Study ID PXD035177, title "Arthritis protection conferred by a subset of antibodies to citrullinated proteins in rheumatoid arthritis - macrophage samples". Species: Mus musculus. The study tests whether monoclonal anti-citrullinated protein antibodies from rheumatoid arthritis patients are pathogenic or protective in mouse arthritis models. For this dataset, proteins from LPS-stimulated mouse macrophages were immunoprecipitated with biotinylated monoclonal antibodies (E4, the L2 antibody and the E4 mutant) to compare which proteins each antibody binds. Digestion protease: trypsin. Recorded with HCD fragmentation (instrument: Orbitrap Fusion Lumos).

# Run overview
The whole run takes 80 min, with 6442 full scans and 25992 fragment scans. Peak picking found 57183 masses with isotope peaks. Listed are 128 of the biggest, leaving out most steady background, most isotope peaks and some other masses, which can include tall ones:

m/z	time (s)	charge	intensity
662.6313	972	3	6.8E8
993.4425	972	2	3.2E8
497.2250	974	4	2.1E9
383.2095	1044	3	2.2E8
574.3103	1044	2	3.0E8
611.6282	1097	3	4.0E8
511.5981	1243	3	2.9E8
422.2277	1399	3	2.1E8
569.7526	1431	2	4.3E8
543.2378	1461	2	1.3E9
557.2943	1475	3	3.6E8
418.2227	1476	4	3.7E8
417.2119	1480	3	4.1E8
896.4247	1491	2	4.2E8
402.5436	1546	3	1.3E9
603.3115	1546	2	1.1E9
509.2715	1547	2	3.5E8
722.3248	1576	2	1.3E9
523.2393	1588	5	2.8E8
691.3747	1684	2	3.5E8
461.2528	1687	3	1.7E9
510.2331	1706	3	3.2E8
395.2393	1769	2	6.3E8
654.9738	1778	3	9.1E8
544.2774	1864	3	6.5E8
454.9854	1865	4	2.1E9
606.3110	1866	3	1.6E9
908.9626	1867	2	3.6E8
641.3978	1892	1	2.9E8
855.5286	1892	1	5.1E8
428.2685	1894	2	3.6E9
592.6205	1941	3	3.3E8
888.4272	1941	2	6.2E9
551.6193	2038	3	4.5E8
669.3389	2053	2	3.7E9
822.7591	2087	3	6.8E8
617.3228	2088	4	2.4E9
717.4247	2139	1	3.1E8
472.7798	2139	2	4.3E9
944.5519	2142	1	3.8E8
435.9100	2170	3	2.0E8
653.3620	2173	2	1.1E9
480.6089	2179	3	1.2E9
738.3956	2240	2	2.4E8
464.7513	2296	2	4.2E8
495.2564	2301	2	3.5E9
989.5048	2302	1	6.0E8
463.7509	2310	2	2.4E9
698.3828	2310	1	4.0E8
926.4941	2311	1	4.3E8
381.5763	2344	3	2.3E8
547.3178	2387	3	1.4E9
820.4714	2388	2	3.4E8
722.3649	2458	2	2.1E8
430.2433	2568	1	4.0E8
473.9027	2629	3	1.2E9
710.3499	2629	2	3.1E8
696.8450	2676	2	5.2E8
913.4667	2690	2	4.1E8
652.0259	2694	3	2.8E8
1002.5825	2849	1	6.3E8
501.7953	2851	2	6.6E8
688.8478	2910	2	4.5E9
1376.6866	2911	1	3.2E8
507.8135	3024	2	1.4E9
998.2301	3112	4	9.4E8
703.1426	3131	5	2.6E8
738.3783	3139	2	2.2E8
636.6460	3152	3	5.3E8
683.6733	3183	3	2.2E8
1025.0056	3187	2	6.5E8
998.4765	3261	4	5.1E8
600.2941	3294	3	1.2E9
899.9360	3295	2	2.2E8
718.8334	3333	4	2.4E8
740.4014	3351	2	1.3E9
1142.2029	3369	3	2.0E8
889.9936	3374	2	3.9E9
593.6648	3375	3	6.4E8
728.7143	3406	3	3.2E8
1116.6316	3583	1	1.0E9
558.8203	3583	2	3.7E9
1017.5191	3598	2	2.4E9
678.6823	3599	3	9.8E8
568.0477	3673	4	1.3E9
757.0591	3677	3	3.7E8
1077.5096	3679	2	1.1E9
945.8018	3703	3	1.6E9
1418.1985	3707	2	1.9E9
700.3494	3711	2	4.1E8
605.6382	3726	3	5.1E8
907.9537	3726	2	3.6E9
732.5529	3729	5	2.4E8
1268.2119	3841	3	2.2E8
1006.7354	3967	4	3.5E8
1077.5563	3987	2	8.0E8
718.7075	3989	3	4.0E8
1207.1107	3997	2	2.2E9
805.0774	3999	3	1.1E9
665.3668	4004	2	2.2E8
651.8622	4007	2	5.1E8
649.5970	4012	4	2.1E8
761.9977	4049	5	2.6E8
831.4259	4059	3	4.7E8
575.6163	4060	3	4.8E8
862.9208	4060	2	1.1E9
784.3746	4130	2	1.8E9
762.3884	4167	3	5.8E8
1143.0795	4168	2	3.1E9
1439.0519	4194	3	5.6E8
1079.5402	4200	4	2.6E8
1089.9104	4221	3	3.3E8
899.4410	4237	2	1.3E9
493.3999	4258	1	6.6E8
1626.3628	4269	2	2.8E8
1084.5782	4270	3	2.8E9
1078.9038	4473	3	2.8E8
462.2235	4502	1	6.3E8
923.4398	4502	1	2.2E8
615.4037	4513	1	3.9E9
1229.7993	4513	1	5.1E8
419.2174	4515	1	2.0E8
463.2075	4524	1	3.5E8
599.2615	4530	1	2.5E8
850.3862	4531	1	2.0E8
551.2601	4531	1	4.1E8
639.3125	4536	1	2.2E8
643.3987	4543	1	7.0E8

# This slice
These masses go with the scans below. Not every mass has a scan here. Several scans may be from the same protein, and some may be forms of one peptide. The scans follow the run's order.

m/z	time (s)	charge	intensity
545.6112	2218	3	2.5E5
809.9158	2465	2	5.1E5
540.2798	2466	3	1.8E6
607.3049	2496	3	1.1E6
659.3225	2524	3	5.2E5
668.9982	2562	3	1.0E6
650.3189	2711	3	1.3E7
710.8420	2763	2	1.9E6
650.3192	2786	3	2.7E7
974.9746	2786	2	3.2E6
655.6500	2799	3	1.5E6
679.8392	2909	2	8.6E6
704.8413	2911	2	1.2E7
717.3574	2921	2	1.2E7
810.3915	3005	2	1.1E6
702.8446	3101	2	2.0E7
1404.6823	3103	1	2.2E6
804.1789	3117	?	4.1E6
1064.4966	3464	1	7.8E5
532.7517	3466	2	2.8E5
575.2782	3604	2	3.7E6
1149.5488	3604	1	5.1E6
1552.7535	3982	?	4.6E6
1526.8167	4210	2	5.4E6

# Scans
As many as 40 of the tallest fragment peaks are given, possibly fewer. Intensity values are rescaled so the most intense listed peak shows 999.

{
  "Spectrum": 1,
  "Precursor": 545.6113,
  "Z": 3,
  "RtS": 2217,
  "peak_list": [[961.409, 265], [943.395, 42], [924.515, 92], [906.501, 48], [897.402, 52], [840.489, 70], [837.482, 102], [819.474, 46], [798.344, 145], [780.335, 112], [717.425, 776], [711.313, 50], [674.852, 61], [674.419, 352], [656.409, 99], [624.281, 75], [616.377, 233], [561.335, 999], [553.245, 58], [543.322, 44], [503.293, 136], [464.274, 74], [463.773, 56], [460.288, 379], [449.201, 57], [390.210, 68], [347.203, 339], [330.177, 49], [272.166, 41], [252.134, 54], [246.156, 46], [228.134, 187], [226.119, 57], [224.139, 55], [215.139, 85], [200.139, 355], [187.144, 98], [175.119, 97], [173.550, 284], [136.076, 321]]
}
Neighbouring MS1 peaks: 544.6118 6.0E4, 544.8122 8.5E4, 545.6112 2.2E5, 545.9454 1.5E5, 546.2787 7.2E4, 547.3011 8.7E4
Call: NKYM(+15.99)ASSYLTLTAR
Confidence: almost certain, 99%
Source protein: Ig lambda-1 chain C region (P01843)
Peak labels: 561.335 [y5], 460.288 [y4], 674.419 [y6], 347.203 [y3], 136.076 [imm(Y)], 961.409 [b8], 798.344 [b7], 780.335 [b7-H2O], 837.482 [y7], 656.409 [y6-H2O], 187.144 [internal LT-CO], 175.119 [y1], 924.515 [y8], 215.139 [internal LT], 624.281 [b5], 553.245 [b4], 226.119 [b2-NH3], 711.313 [b6], 330.177 [y3-NH3], 906.501 [y8-H2O], 246.156 [y2], 819.474 [y7-H2O], 543.322 [y5-H2O], 943.395 [b8-H2O], 272.166 [y5-H2O 2+]

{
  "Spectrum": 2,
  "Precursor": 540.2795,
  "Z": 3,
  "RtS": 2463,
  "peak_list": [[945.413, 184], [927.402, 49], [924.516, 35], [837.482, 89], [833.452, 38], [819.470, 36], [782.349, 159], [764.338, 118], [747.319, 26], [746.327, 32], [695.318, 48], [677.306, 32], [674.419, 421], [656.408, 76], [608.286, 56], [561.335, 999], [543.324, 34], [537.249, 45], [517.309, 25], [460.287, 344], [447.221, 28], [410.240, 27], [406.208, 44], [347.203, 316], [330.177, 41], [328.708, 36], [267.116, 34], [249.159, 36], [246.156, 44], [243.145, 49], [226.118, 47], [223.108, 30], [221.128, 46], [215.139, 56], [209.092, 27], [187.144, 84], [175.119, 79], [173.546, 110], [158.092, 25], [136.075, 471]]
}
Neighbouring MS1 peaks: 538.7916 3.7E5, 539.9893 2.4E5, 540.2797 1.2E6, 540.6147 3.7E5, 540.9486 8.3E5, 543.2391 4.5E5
Compared with scan 1, this peptide measures about 16.00 Da lighter. The peaks in common include scan 1's y1, y2, y3, y4, y5, y6, y7 and y8. Moved by the same mass: that scan's b4 to 537.249, b5 to 608.286, b6 to 695.318, b7 to 782.349, b8 to 945.413.
Call: NKYMASSYLTLTAR
Confidence: almost certain, 99%
Source protein: Ig lambda-1 chain C region (P01843)
Peak labels: 561.335 [y5], 136.075 [imm(Y)], 674.419 [y6], 460.287 [y4], 347.203 [y3], 945.413 [b8], 782.349 [b7], 764.338 [b7-H2O], 837.482 [y7], 187.144 [internal LT-CO], 175.119 [y1], 656.408 [y6-H2O], 608.286 [b5], 215.139 [internal LT], 243.145 [b2], 927.402 [b8-H2O], 695.318 [b6], 226.118 [b2-NH3], 537.249 [b4], 246.156 [y2], 406.208 [b3], 330.177 [y3-NH3], 328.708 [y6-H2O 2+], 819.470 [y7-H2O], 924.516 [y8], 543.324 [y5-H2O], 677.306 [b6-H2O], 410.240 [y7-H2O 2+], 158.092 [y1-NH3]

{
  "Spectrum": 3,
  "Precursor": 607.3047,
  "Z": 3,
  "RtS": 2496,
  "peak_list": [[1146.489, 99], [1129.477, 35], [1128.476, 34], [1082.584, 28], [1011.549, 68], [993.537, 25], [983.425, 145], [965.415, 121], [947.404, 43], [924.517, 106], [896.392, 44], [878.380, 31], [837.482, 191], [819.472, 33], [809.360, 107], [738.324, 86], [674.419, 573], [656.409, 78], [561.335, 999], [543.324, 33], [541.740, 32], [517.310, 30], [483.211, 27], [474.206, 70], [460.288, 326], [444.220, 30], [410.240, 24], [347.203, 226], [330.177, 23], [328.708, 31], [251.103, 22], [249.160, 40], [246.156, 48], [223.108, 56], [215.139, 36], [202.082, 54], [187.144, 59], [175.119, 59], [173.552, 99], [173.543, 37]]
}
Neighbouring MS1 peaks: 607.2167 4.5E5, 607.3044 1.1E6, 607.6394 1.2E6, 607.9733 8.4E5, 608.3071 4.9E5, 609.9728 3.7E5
Compared with scan 2, this peptide measures about 201.08 Da heavier. Shared peaks include that scan's y1, y2, y3, y4, y5, y6, y7 and y8. Moved by the same mass: scan 2's b2 to 444.220 (b4 here), b4 to 738.324 (b6 here), b5 to 809.360 (b7 here), b6 to 896.392 (b8 here), b7 to 983.425 (b9 here).
Call: SNNKYMASSYLTLTAR
Confidence: almost certain, 99%
Source protein: Ig lambda-1 chain C region (P01843)
Peak labels: 561.335 [y5], 674.419 [y6], 460.288 [y4], 347.203 [y3], 837.482 [y7], 983.425 [b9], 965.415 [b9-H2O], 809.360 [b7], 924.517 [y8], 1146.489 [b10], 738.324 [b6], 656.409 [y6-H2O], 1011.549 [y9], 187.144 [internal LT-CO], 175.119 [y1], 223.108 [internal SY-CO], 202.082 [b2], 246.156 [y2], 896.392 [b8], 215.139 [internal LT], 1129.477 [b10-H2O isotope], 1128.476 [b10-H2O], 543.324 [y5-H2O], 819.472 [y7-H2O], 878.380 [b8-H2O], 328.708 [y6-H2O 2+], 444.220 [b4], 1082.584 [y10], 483.211 [b9-H2O 2+], 993.537 [y9-H2O], 410.240 [y7-H2O 2+], 330.177 [y3-NH3], 251.103 [internal SY]

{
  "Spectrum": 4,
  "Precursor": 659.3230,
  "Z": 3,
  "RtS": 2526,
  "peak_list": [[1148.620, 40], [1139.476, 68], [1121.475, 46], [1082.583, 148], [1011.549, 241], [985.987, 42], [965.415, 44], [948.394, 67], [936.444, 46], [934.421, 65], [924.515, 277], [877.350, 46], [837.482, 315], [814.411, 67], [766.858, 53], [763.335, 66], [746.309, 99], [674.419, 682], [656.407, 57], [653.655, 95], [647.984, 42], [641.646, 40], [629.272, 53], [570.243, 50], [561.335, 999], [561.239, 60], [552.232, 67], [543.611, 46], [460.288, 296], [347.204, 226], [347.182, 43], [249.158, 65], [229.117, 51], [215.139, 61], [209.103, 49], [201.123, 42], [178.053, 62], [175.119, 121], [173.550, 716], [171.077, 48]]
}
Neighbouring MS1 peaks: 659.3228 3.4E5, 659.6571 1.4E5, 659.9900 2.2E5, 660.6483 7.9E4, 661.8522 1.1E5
Call: QS(+27.99)NNKYMASSYLTLTAR
Confidence: about even, 45%
Not ruled out: (+27.99)-QSNNKYMASSYLTLTAR, less likely, 35%; something else, less likely, 20%
Localization is not certain.
Source protein: Ig lambda-1 chain C region (P01843), if the peptide is right
Peak labels (best match): 561.335 [y5], 674.419 [y6], 837.482 [y7], 460.288 [y4], 924.515 [y8], 1011.549 [y9], 347.204 [y3], 1082.583 [y10], 175.119 [y1], 746.309 [b6-NH3], 1139.476 [b10], 948.394 [b8-NH3], 763.335 [b6], 215.139 [internal LT], 561.239 [b10-H2O 2+], 656.407 [y6-H2O], 570.243 [b10 2+], 1121.475 [b10-H2O], 877.350 [b7-NH3], 965.415 [b8]

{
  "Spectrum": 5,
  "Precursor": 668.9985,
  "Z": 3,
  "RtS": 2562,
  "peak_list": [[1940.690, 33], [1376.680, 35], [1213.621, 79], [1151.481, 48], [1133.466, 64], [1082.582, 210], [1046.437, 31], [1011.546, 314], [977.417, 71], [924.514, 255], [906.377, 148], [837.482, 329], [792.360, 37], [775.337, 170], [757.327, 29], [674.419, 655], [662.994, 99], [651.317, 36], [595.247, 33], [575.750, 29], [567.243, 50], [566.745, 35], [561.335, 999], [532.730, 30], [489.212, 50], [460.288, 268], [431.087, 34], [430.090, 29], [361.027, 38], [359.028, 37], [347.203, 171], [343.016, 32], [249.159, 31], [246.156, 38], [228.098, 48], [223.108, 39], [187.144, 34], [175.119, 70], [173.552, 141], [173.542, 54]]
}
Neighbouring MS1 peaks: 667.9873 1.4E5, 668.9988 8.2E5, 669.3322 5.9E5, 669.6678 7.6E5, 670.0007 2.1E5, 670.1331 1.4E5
Call: QSNNK(+57.02)YMASSYLTLTAR
Confidence: about even, 40%
Not ruled out: (+57.02)-QSNNKYMASSYLTLTAR, less likely, 25%; something else, less likely, 35%
Localization is not certain.
Source protein: Ig lambda-1 chain C region (P01843), if the peptide is right
Peak labels (best match): 561.335 [y5], 674.419 [y6], 837.482 [y7], 1011.546 [y9], 460.288 [y4], 924.514 [y8], 1082.582 [y10], 347.203 [y3], 775.337 [b6-NH3], 906.377 [b7-NH3], 662.994 [parent-H2O 3+], 1213.621 [y11], 977.417 [b8-NH3], 175.119 [y1], 489.212 [b8-NH3 2+], 1151.481 [b10-NH3], 246.156 [y2], 792.360 [b6], 1376.680 [y12], 532.730 [b9-NH3 2+], 575.750 [b10-H2O 2+]

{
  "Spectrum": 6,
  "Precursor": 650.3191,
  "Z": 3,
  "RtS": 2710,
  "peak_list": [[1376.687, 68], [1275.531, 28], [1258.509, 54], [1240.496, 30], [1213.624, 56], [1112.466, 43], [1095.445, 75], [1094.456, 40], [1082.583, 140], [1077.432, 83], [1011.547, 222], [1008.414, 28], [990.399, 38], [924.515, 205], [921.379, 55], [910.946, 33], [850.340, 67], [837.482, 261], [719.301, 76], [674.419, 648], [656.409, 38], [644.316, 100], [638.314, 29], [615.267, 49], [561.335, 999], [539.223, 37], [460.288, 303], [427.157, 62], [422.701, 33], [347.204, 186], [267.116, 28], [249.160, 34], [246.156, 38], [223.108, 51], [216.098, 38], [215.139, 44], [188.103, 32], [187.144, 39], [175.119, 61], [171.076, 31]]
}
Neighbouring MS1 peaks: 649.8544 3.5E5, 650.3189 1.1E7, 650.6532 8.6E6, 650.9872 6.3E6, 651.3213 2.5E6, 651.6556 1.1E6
Relative to scan 3, the neutral mass is about 129.04 Da heavier. Shared peaks include that scan's y3, y4, y5, y6, y7, y8, y9 and y10. Shifted by that mass: that scan's b9 to 1112.466 (b10 here), b10 to 1275.531 (b11 here).
Call: QSN(+0.98)NKYMASSYLTLTAR
Confidence: about even, 55%
Not ruled out: QSNN(+0.98)KYMASSYLTLTAR, about even, 45%
Localization is not certain.
Source protein: Ig lambda-1 chain C region (P01843)
Peak labels (best match): 561.335 [y5], 674.419 [y6], 460.288 [y4], 837.482 [y7], 1011.547 [y9], 924.515 [y8], 347.204 [y3], 1082.583 [y10], 644.316 [parent-H2O 3+], 719.301 [b6-NH3], 1095.445 [b10-NH3], 1376.687 [y12], 850.340 [b7-NH3], 427.157 [b4-H2O], 175.119 [y1], 1213.624 [y11], 921.379 [b8-NH3], 1258.509 [b11-NH3], 215.139 [internal LT], 1112.466 [b10], 1094.456 [b10-H2O], 187.144 [internal LT-CO], 216.098 [b2], 246.156 [y2], 656.409 [y6-H2O], 910.946 [y16 2+], 188.103 [a2], 1275.531 [b11], 1008.414 [b9-NH3]

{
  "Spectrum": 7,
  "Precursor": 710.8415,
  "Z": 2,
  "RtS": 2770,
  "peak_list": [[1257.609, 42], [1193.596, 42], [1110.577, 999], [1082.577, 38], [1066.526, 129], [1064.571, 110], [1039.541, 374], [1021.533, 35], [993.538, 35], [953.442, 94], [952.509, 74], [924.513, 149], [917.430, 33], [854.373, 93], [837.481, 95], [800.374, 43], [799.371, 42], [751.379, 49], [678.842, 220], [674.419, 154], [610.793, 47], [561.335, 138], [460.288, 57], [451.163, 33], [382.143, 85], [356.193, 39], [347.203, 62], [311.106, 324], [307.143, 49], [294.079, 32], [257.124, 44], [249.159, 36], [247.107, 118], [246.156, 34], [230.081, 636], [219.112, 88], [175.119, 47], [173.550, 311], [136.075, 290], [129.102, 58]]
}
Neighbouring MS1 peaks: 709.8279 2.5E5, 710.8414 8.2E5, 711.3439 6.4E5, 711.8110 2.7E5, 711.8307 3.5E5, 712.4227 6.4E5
Compared with scan 1, the neutral mass is about 214.14 Da lighter. Recurring here: that scan's y1, y2, y3, y4, y5, y6 and y7.
Call: YM(+15.99)ASS(+27.99)YLTLTAR
Confidence: more likely than not, 70%
Not ruled out: YM(+15.99)AS(+27.99)SYLTLTAR, less likely, 20%
Localization is not certain.
Source protein: Ig lambda-1 chain C region (P01843)
Peak labels (best match): 1110.577 [y10], 1039.541 [y9], 311.106 [b2], 136.075 [imm(Y)], 678.842 [parent-CH4SO 2+], 674.419 [y6], 561.335 [y5], 247.107 [b2-CH4SO], 837.481 [y7], 382.143 [b3], 952.509 [y8], 347.203 [y3], 460.288 [y4], 175.119 [y1], 1257.609 [y11], 1021.533 [y9-H2O], 246.156 [y2], 451.163 [b4-H2O]

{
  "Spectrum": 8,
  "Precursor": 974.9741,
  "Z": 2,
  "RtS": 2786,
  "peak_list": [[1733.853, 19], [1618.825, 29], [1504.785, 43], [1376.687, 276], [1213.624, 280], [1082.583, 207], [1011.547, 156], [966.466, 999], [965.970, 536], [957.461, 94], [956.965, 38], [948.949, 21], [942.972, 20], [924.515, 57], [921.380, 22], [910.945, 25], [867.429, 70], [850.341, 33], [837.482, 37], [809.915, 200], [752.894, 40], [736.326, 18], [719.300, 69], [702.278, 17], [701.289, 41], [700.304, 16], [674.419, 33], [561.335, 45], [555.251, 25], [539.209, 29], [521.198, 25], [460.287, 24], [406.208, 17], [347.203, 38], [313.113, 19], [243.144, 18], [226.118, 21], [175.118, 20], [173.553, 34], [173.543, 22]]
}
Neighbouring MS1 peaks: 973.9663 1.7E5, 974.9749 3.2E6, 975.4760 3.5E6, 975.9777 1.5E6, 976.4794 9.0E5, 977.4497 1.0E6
Relative to scan 3, this peptide measures about 129.04 Da heavier. The peaks in common include that scan's y3, y4, y5, y6, y7, y8, y9 and y10.
Call: QSN(+0.98)NKYMASSYLTLTAR
Confidence: almost certain, 98%
Source protein: Ig lambda-1 chain C region (P01843)
Peak labels: 966.466 [parent-NH3 2+], 965.970 [parent-H2O 2+], 1213.624 [y11], 1376.687 [y12], 1082.583 [y10], 809.915 [y14 2+], 1011.547 [y9], 867.429 [y15 2+], 719.300 [b6-NH3], 924.515 [y8], 561.335 [y5], 1504.785 [y13], 752.894 [y13 2+], 347.203 [y3], 837.482 [y7], 674.419 [y6], 850.341 [b7-NH3], 1618.825 [y14], 555.251 [b5-H2O], 910.945 [y16 2+], 460.287 [y4], 921.380 [b8-NH3], 175.118 [y1], 1733.853 [y15], 313.113 [b3-H2O], 243.144 [internal NK], 736.326 [b6], 406.208 [internal NKY]

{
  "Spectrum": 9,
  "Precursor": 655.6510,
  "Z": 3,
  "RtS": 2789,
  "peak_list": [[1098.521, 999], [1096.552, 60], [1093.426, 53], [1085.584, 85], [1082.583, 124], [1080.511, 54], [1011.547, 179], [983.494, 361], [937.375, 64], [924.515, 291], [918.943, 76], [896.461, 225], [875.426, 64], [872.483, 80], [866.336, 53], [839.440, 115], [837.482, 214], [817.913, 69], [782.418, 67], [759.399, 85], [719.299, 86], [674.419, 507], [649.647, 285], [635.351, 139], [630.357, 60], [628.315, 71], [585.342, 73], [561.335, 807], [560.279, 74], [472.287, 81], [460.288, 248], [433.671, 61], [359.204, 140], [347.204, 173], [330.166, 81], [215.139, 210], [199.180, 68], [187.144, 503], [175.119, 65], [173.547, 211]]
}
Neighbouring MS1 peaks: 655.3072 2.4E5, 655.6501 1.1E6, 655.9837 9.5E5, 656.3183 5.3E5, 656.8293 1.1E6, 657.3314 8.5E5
Relative to scan 8, this peptide measures about 16.00 Da heavier. Shared peaks include that scan's y3, y4, y5, y6, y7, y8, y9 and y10. Moved by the same mass, divided by the ion's charge: scan 8's y14 2+ to 817.913, y15 2+ to 875.426, y16 2+ to 918.943.
Call: QSN(+0.98)NKYM(+15.99)ASSYLTLTAR
Confidence: highly likely, 90%
Not ruled out: QSNN(+0.98)KYM(+15.99)ASSYLTLTAR, less likely, 10%
Localization is not certain.
Source protein: Ig lambda-1 chain C region (P01843)
Peak labels (best match): 561.335 [y5], 674.419 [y6], 187.144 [internal LT-CO], 924.515 [y8], 649.647 [parent-H2O 3+], 460.288 [y4], 837.482 [y7], 215.139 [internal LT], 1011.547 [y9], 347.204 [y3], 1082.583 [y10], 719.299 [b6-NH3], 918.943 [y16 2+], 817.913 [y14 2+], 175.119 [y1], 937.375 [b8-NH3], 875.426 [y15 2+], 433.671 [b7-NH3 2+], 866.336 [b7-NH3]

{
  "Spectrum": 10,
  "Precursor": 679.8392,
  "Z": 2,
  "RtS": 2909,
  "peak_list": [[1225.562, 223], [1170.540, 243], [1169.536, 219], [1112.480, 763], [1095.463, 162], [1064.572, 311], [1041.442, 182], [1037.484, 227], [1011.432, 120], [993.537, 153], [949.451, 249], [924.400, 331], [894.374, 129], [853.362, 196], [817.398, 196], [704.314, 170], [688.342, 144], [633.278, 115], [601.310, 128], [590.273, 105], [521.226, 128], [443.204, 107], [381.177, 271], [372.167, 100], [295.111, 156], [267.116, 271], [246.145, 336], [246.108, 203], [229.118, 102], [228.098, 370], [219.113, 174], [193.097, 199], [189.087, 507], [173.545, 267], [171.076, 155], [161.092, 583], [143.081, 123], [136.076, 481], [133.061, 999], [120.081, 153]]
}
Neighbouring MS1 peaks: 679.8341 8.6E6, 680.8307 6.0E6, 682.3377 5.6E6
Call: unassigned

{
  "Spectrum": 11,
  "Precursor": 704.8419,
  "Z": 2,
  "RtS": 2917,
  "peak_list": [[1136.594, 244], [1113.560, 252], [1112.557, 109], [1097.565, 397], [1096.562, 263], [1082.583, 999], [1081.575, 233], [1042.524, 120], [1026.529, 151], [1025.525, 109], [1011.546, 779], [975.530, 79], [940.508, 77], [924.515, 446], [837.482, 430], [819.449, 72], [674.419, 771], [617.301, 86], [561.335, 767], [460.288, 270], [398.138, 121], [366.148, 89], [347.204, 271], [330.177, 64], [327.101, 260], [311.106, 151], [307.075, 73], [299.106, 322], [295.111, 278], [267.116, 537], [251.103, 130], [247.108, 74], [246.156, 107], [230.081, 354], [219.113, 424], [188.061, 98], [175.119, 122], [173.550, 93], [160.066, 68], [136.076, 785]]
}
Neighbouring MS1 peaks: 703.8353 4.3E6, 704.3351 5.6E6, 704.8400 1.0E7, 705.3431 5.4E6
Against scan 2, this peptide measures about 210.15 Da lighter. The peaks in common include scan 2's y1, y2, y3, y4, y5, y6, y7 and y8. Shifted by that mass: scan 2's b4 to 327.101 (b2 here), b5 to 398.138 (b3 here).
Call: YM(+31.99)ASSYLTLTAR
Confidence: highly likely, 85%
Not ruled out: something else, less likely, 15%
Source protein: Ig lambda-1 chain C region (P01843)
Peak labels: 1082.583 [y10], 136.076 [imm(Y)], 1011.546 [y9], 674.419 [y6], 561.335 [y5], 924.515 [y8], 837.482 [y7], 299.106 [a2], 347.204 [y3], 460.288 [y4], 327.101 [b2], 251.103 [internal SY], 175.119 [y1], 398.138 [b3], 246.156 [y2], 330.177 [y3-NH3]

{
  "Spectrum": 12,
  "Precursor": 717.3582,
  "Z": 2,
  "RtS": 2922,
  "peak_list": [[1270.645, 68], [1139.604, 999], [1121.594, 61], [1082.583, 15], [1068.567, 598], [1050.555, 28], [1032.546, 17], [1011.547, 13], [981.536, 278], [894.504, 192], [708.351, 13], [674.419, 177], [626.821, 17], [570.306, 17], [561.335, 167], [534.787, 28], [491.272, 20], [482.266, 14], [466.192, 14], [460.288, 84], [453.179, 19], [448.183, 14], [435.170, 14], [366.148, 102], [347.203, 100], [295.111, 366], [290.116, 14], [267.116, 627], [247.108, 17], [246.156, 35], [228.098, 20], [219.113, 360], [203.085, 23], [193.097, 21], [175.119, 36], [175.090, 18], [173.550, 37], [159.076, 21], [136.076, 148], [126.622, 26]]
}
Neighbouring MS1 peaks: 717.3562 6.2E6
Call: unidentified

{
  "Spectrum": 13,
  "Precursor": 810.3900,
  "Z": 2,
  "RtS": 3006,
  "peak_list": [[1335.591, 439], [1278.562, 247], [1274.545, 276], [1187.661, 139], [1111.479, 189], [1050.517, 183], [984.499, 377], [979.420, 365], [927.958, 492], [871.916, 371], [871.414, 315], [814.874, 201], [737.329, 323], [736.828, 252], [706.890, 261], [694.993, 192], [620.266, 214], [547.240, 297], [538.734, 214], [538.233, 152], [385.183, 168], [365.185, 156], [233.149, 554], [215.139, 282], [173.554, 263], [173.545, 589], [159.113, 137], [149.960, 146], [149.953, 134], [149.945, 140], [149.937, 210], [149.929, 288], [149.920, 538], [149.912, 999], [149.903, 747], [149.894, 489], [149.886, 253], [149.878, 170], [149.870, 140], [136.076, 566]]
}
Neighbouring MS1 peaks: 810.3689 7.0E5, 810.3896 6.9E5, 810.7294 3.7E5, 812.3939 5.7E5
Call: QSNNKYMASSYLTL
Confidence: about even, 60%
Not ruled out: something else, about even, 40%
Source protein: Ig lambda-1 chain C region (P01843), if the peptide is right
Peak labels: 136.076 [imm(Y)], 233.149 [y2], 547.240 [b10-H2O 2+], 215.139 [y2-H2O], 1274.545 [b11], 1111.479 [b10]

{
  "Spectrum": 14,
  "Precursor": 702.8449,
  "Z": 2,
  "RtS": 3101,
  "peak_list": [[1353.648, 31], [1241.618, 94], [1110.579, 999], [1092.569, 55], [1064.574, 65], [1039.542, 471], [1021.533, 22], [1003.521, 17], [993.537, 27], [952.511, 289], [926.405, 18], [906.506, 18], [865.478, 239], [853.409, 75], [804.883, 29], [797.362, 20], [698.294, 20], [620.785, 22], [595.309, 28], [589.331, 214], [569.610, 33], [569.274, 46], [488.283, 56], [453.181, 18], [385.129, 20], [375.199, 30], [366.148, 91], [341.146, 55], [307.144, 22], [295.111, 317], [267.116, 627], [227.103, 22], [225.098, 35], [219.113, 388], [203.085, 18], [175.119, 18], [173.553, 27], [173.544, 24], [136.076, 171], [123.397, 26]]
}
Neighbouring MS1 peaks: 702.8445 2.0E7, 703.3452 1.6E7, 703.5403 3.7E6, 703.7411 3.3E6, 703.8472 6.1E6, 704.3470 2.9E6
Call: YMASSYLTLT(+27.99)AR
Confidence: highly likely, 90%
Source protein: Ig lambda-1 chain C region (P01843)
Peak labels: 1110.579 [y10], 267.116 [a2], 1039.542 [y9], 295.111 [b2], 952.511 [y8], 865.478 [y7], 589.331 [y5], 136.076 [imm(Y)], 1241.618 [y11], 366.148 [b3], 488.283 [y4], 1092.569 [y10-H2O], 375.199 [y3], 1021.533 [y9-H2O], 453.181 [b4], 175.119 [y1], 203.085 [internal MA]

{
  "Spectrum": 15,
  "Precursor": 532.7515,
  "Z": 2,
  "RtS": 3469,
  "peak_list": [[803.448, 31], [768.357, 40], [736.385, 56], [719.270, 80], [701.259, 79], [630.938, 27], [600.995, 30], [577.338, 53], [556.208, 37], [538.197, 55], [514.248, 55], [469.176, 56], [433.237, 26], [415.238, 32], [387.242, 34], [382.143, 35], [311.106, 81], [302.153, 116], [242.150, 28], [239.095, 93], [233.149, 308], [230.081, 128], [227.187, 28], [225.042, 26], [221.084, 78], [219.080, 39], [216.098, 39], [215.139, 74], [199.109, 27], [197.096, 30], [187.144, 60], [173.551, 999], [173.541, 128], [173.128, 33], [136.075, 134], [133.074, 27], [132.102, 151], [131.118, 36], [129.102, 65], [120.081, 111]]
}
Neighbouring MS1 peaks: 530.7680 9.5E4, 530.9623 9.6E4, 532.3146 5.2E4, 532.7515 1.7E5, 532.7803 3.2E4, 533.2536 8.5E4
Call: YM(+15.99)ASSYLTL
Confidence: almost certain, 99%
Source protein: Ig lambda-1 chain C region (P01843)
Peak labels: 233.149 [y2], 132.102 [y1], 136.075 [imm(Y)], 311.106 [b2], 719.270 [b6], 701.259 [b6-H2O], 215.139 [y2-H2O], 736.385 [y7-H2O], 469.176 [b4], 538.197 [b5-H2O], 768.357 [b7-CH4SO], 556.208 [b5], 382.143 [b3]

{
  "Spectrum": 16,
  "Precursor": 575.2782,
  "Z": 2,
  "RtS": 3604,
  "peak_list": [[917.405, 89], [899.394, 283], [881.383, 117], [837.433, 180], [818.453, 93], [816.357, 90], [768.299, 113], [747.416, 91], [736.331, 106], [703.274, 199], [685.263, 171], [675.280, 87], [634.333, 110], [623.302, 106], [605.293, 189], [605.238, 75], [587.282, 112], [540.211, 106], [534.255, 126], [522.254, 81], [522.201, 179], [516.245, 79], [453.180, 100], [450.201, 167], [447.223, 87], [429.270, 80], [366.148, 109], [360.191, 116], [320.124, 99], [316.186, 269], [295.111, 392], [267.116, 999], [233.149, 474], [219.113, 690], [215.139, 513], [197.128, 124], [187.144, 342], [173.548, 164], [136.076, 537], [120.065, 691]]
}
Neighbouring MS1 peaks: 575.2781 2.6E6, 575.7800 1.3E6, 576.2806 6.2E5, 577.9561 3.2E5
Against scan 14, the neutral mass is about 255.13 Da lighter. Recurring here: scan 14's b2, b3 and b4. Shifted by that mass: scan 14's y3 to 120.065 (y1 here), y4 to 233.149 (y2 here).
Call: YMASSYLTLT
Confidence: almost certain, 99%
Source protein: Ig lambda-1 chain C region (P01843)
Peak labels: 267.116 [a2], 120.065 [y1], 136.076 [imm(Y)], 215.139 [y2-H2O], 233.149 [y2], 295.111 [b2], 899.394 [b8-H2O], 316.186 [y3-H2O], 703.274 [b6], 837.433 [y8-H2O], 522.201 [b5-H2O], 685.263 [b6-H2O], 366.148 [b3], 540.211 [b5], 453.180 [b4], 816.357 [b7], 917.405 [b8], 675.280 [a6], 429.270 [y4-H2O]

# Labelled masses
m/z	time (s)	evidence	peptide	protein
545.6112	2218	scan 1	NKYM(+15.99)ASSYLTLTAR	Ig lambda-1 chain C region (P01843)
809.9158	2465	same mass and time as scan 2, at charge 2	NKYMASSYLTLTAR	Ig lambda-1 chain C region (P01843)
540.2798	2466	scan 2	NKYMASSYLTLTAR	Ig lambda-1 chain C region (P01843)
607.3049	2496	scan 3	SNNKYMASSYLTLTAR	Ig lambda-1 chain C region (P01843)
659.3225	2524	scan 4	QS(+27.99)NNKYMASSYLTLTAR (only a guess)	Ig lambda-1 chain C region (P01843), if the peptide is right
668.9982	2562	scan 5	QSNNK(+57.02)YMASSYLTLTAR (only a guess)	Ig lambda-1 chain C region (P01843), if the peptide is right
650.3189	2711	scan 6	QSN(+0.98)NKYMASSYLTLTAR (site uncertain)	Ig lambda-1 chain C region (P01843)
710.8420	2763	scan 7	YM(+15.99)ASS(+27.99)YLTLTAR (site uncertain)	Ig lambda-1 chain C region (P01843)
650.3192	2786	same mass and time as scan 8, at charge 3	QSN(+0.98)NKYMASSYLTLTAR	Ig lambda-1 chain C region (P01843)
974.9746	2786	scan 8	QSN(+0.98)NKYMASSYLTLTAR	Ig lambda-1 chain C region (P01843)
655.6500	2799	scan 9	QSN(+0.98)NKYM(+15.99)ASSYLTLTAR (site uncertain)	Ig lambda-1 chain C region (P01843)
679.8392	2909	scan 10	not assigned	-
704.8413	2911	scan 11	YM(+31.99)ASSYLTLTAR	Ig lambda-1 chain C region (P01843)
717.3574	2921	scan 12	not assigned	-
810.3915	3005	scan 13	QSNNKYMASSYLTL (uncertain)	Ig lambda-1 chain C region (P01843), if the peptide is right
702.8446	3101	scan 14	YMASSYLTLT(+27.99)AR	Ig lambda-1 chain C region (P01843)
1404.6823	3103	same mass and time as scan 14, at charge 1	YMASSYLTLT(+27.99)AR	Ig lambda-1 chain C region (P01843)
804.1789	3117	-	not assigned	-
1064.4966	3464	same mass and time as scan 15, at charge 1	YM(+15.99)ASSYLTL	Ig lambda-1 chain C region (P01843)
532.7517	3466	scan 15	YM(+15.99)ASSYLTL	Ig lambda-1 chain C region (P01843)
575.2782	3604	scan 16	YMASSYLTLT	Ig lambda-1 chain C region (P01843)
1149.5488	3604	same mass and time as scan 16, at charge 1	YMASSYLTLT	Ig lambda-1 chain C region (P01843)
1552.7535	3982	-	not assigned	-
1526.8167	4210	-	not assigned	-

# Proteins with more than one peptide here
- Scans 1, 2, 3, 6, 7, 8, 9, 11, 14, 15 and 16: 6 peptides of Ig lambda-1 chain C region (P01843). These scans cover residues 60-76 of its 105 residues. Scans 4, 5 and 13 may belong here too.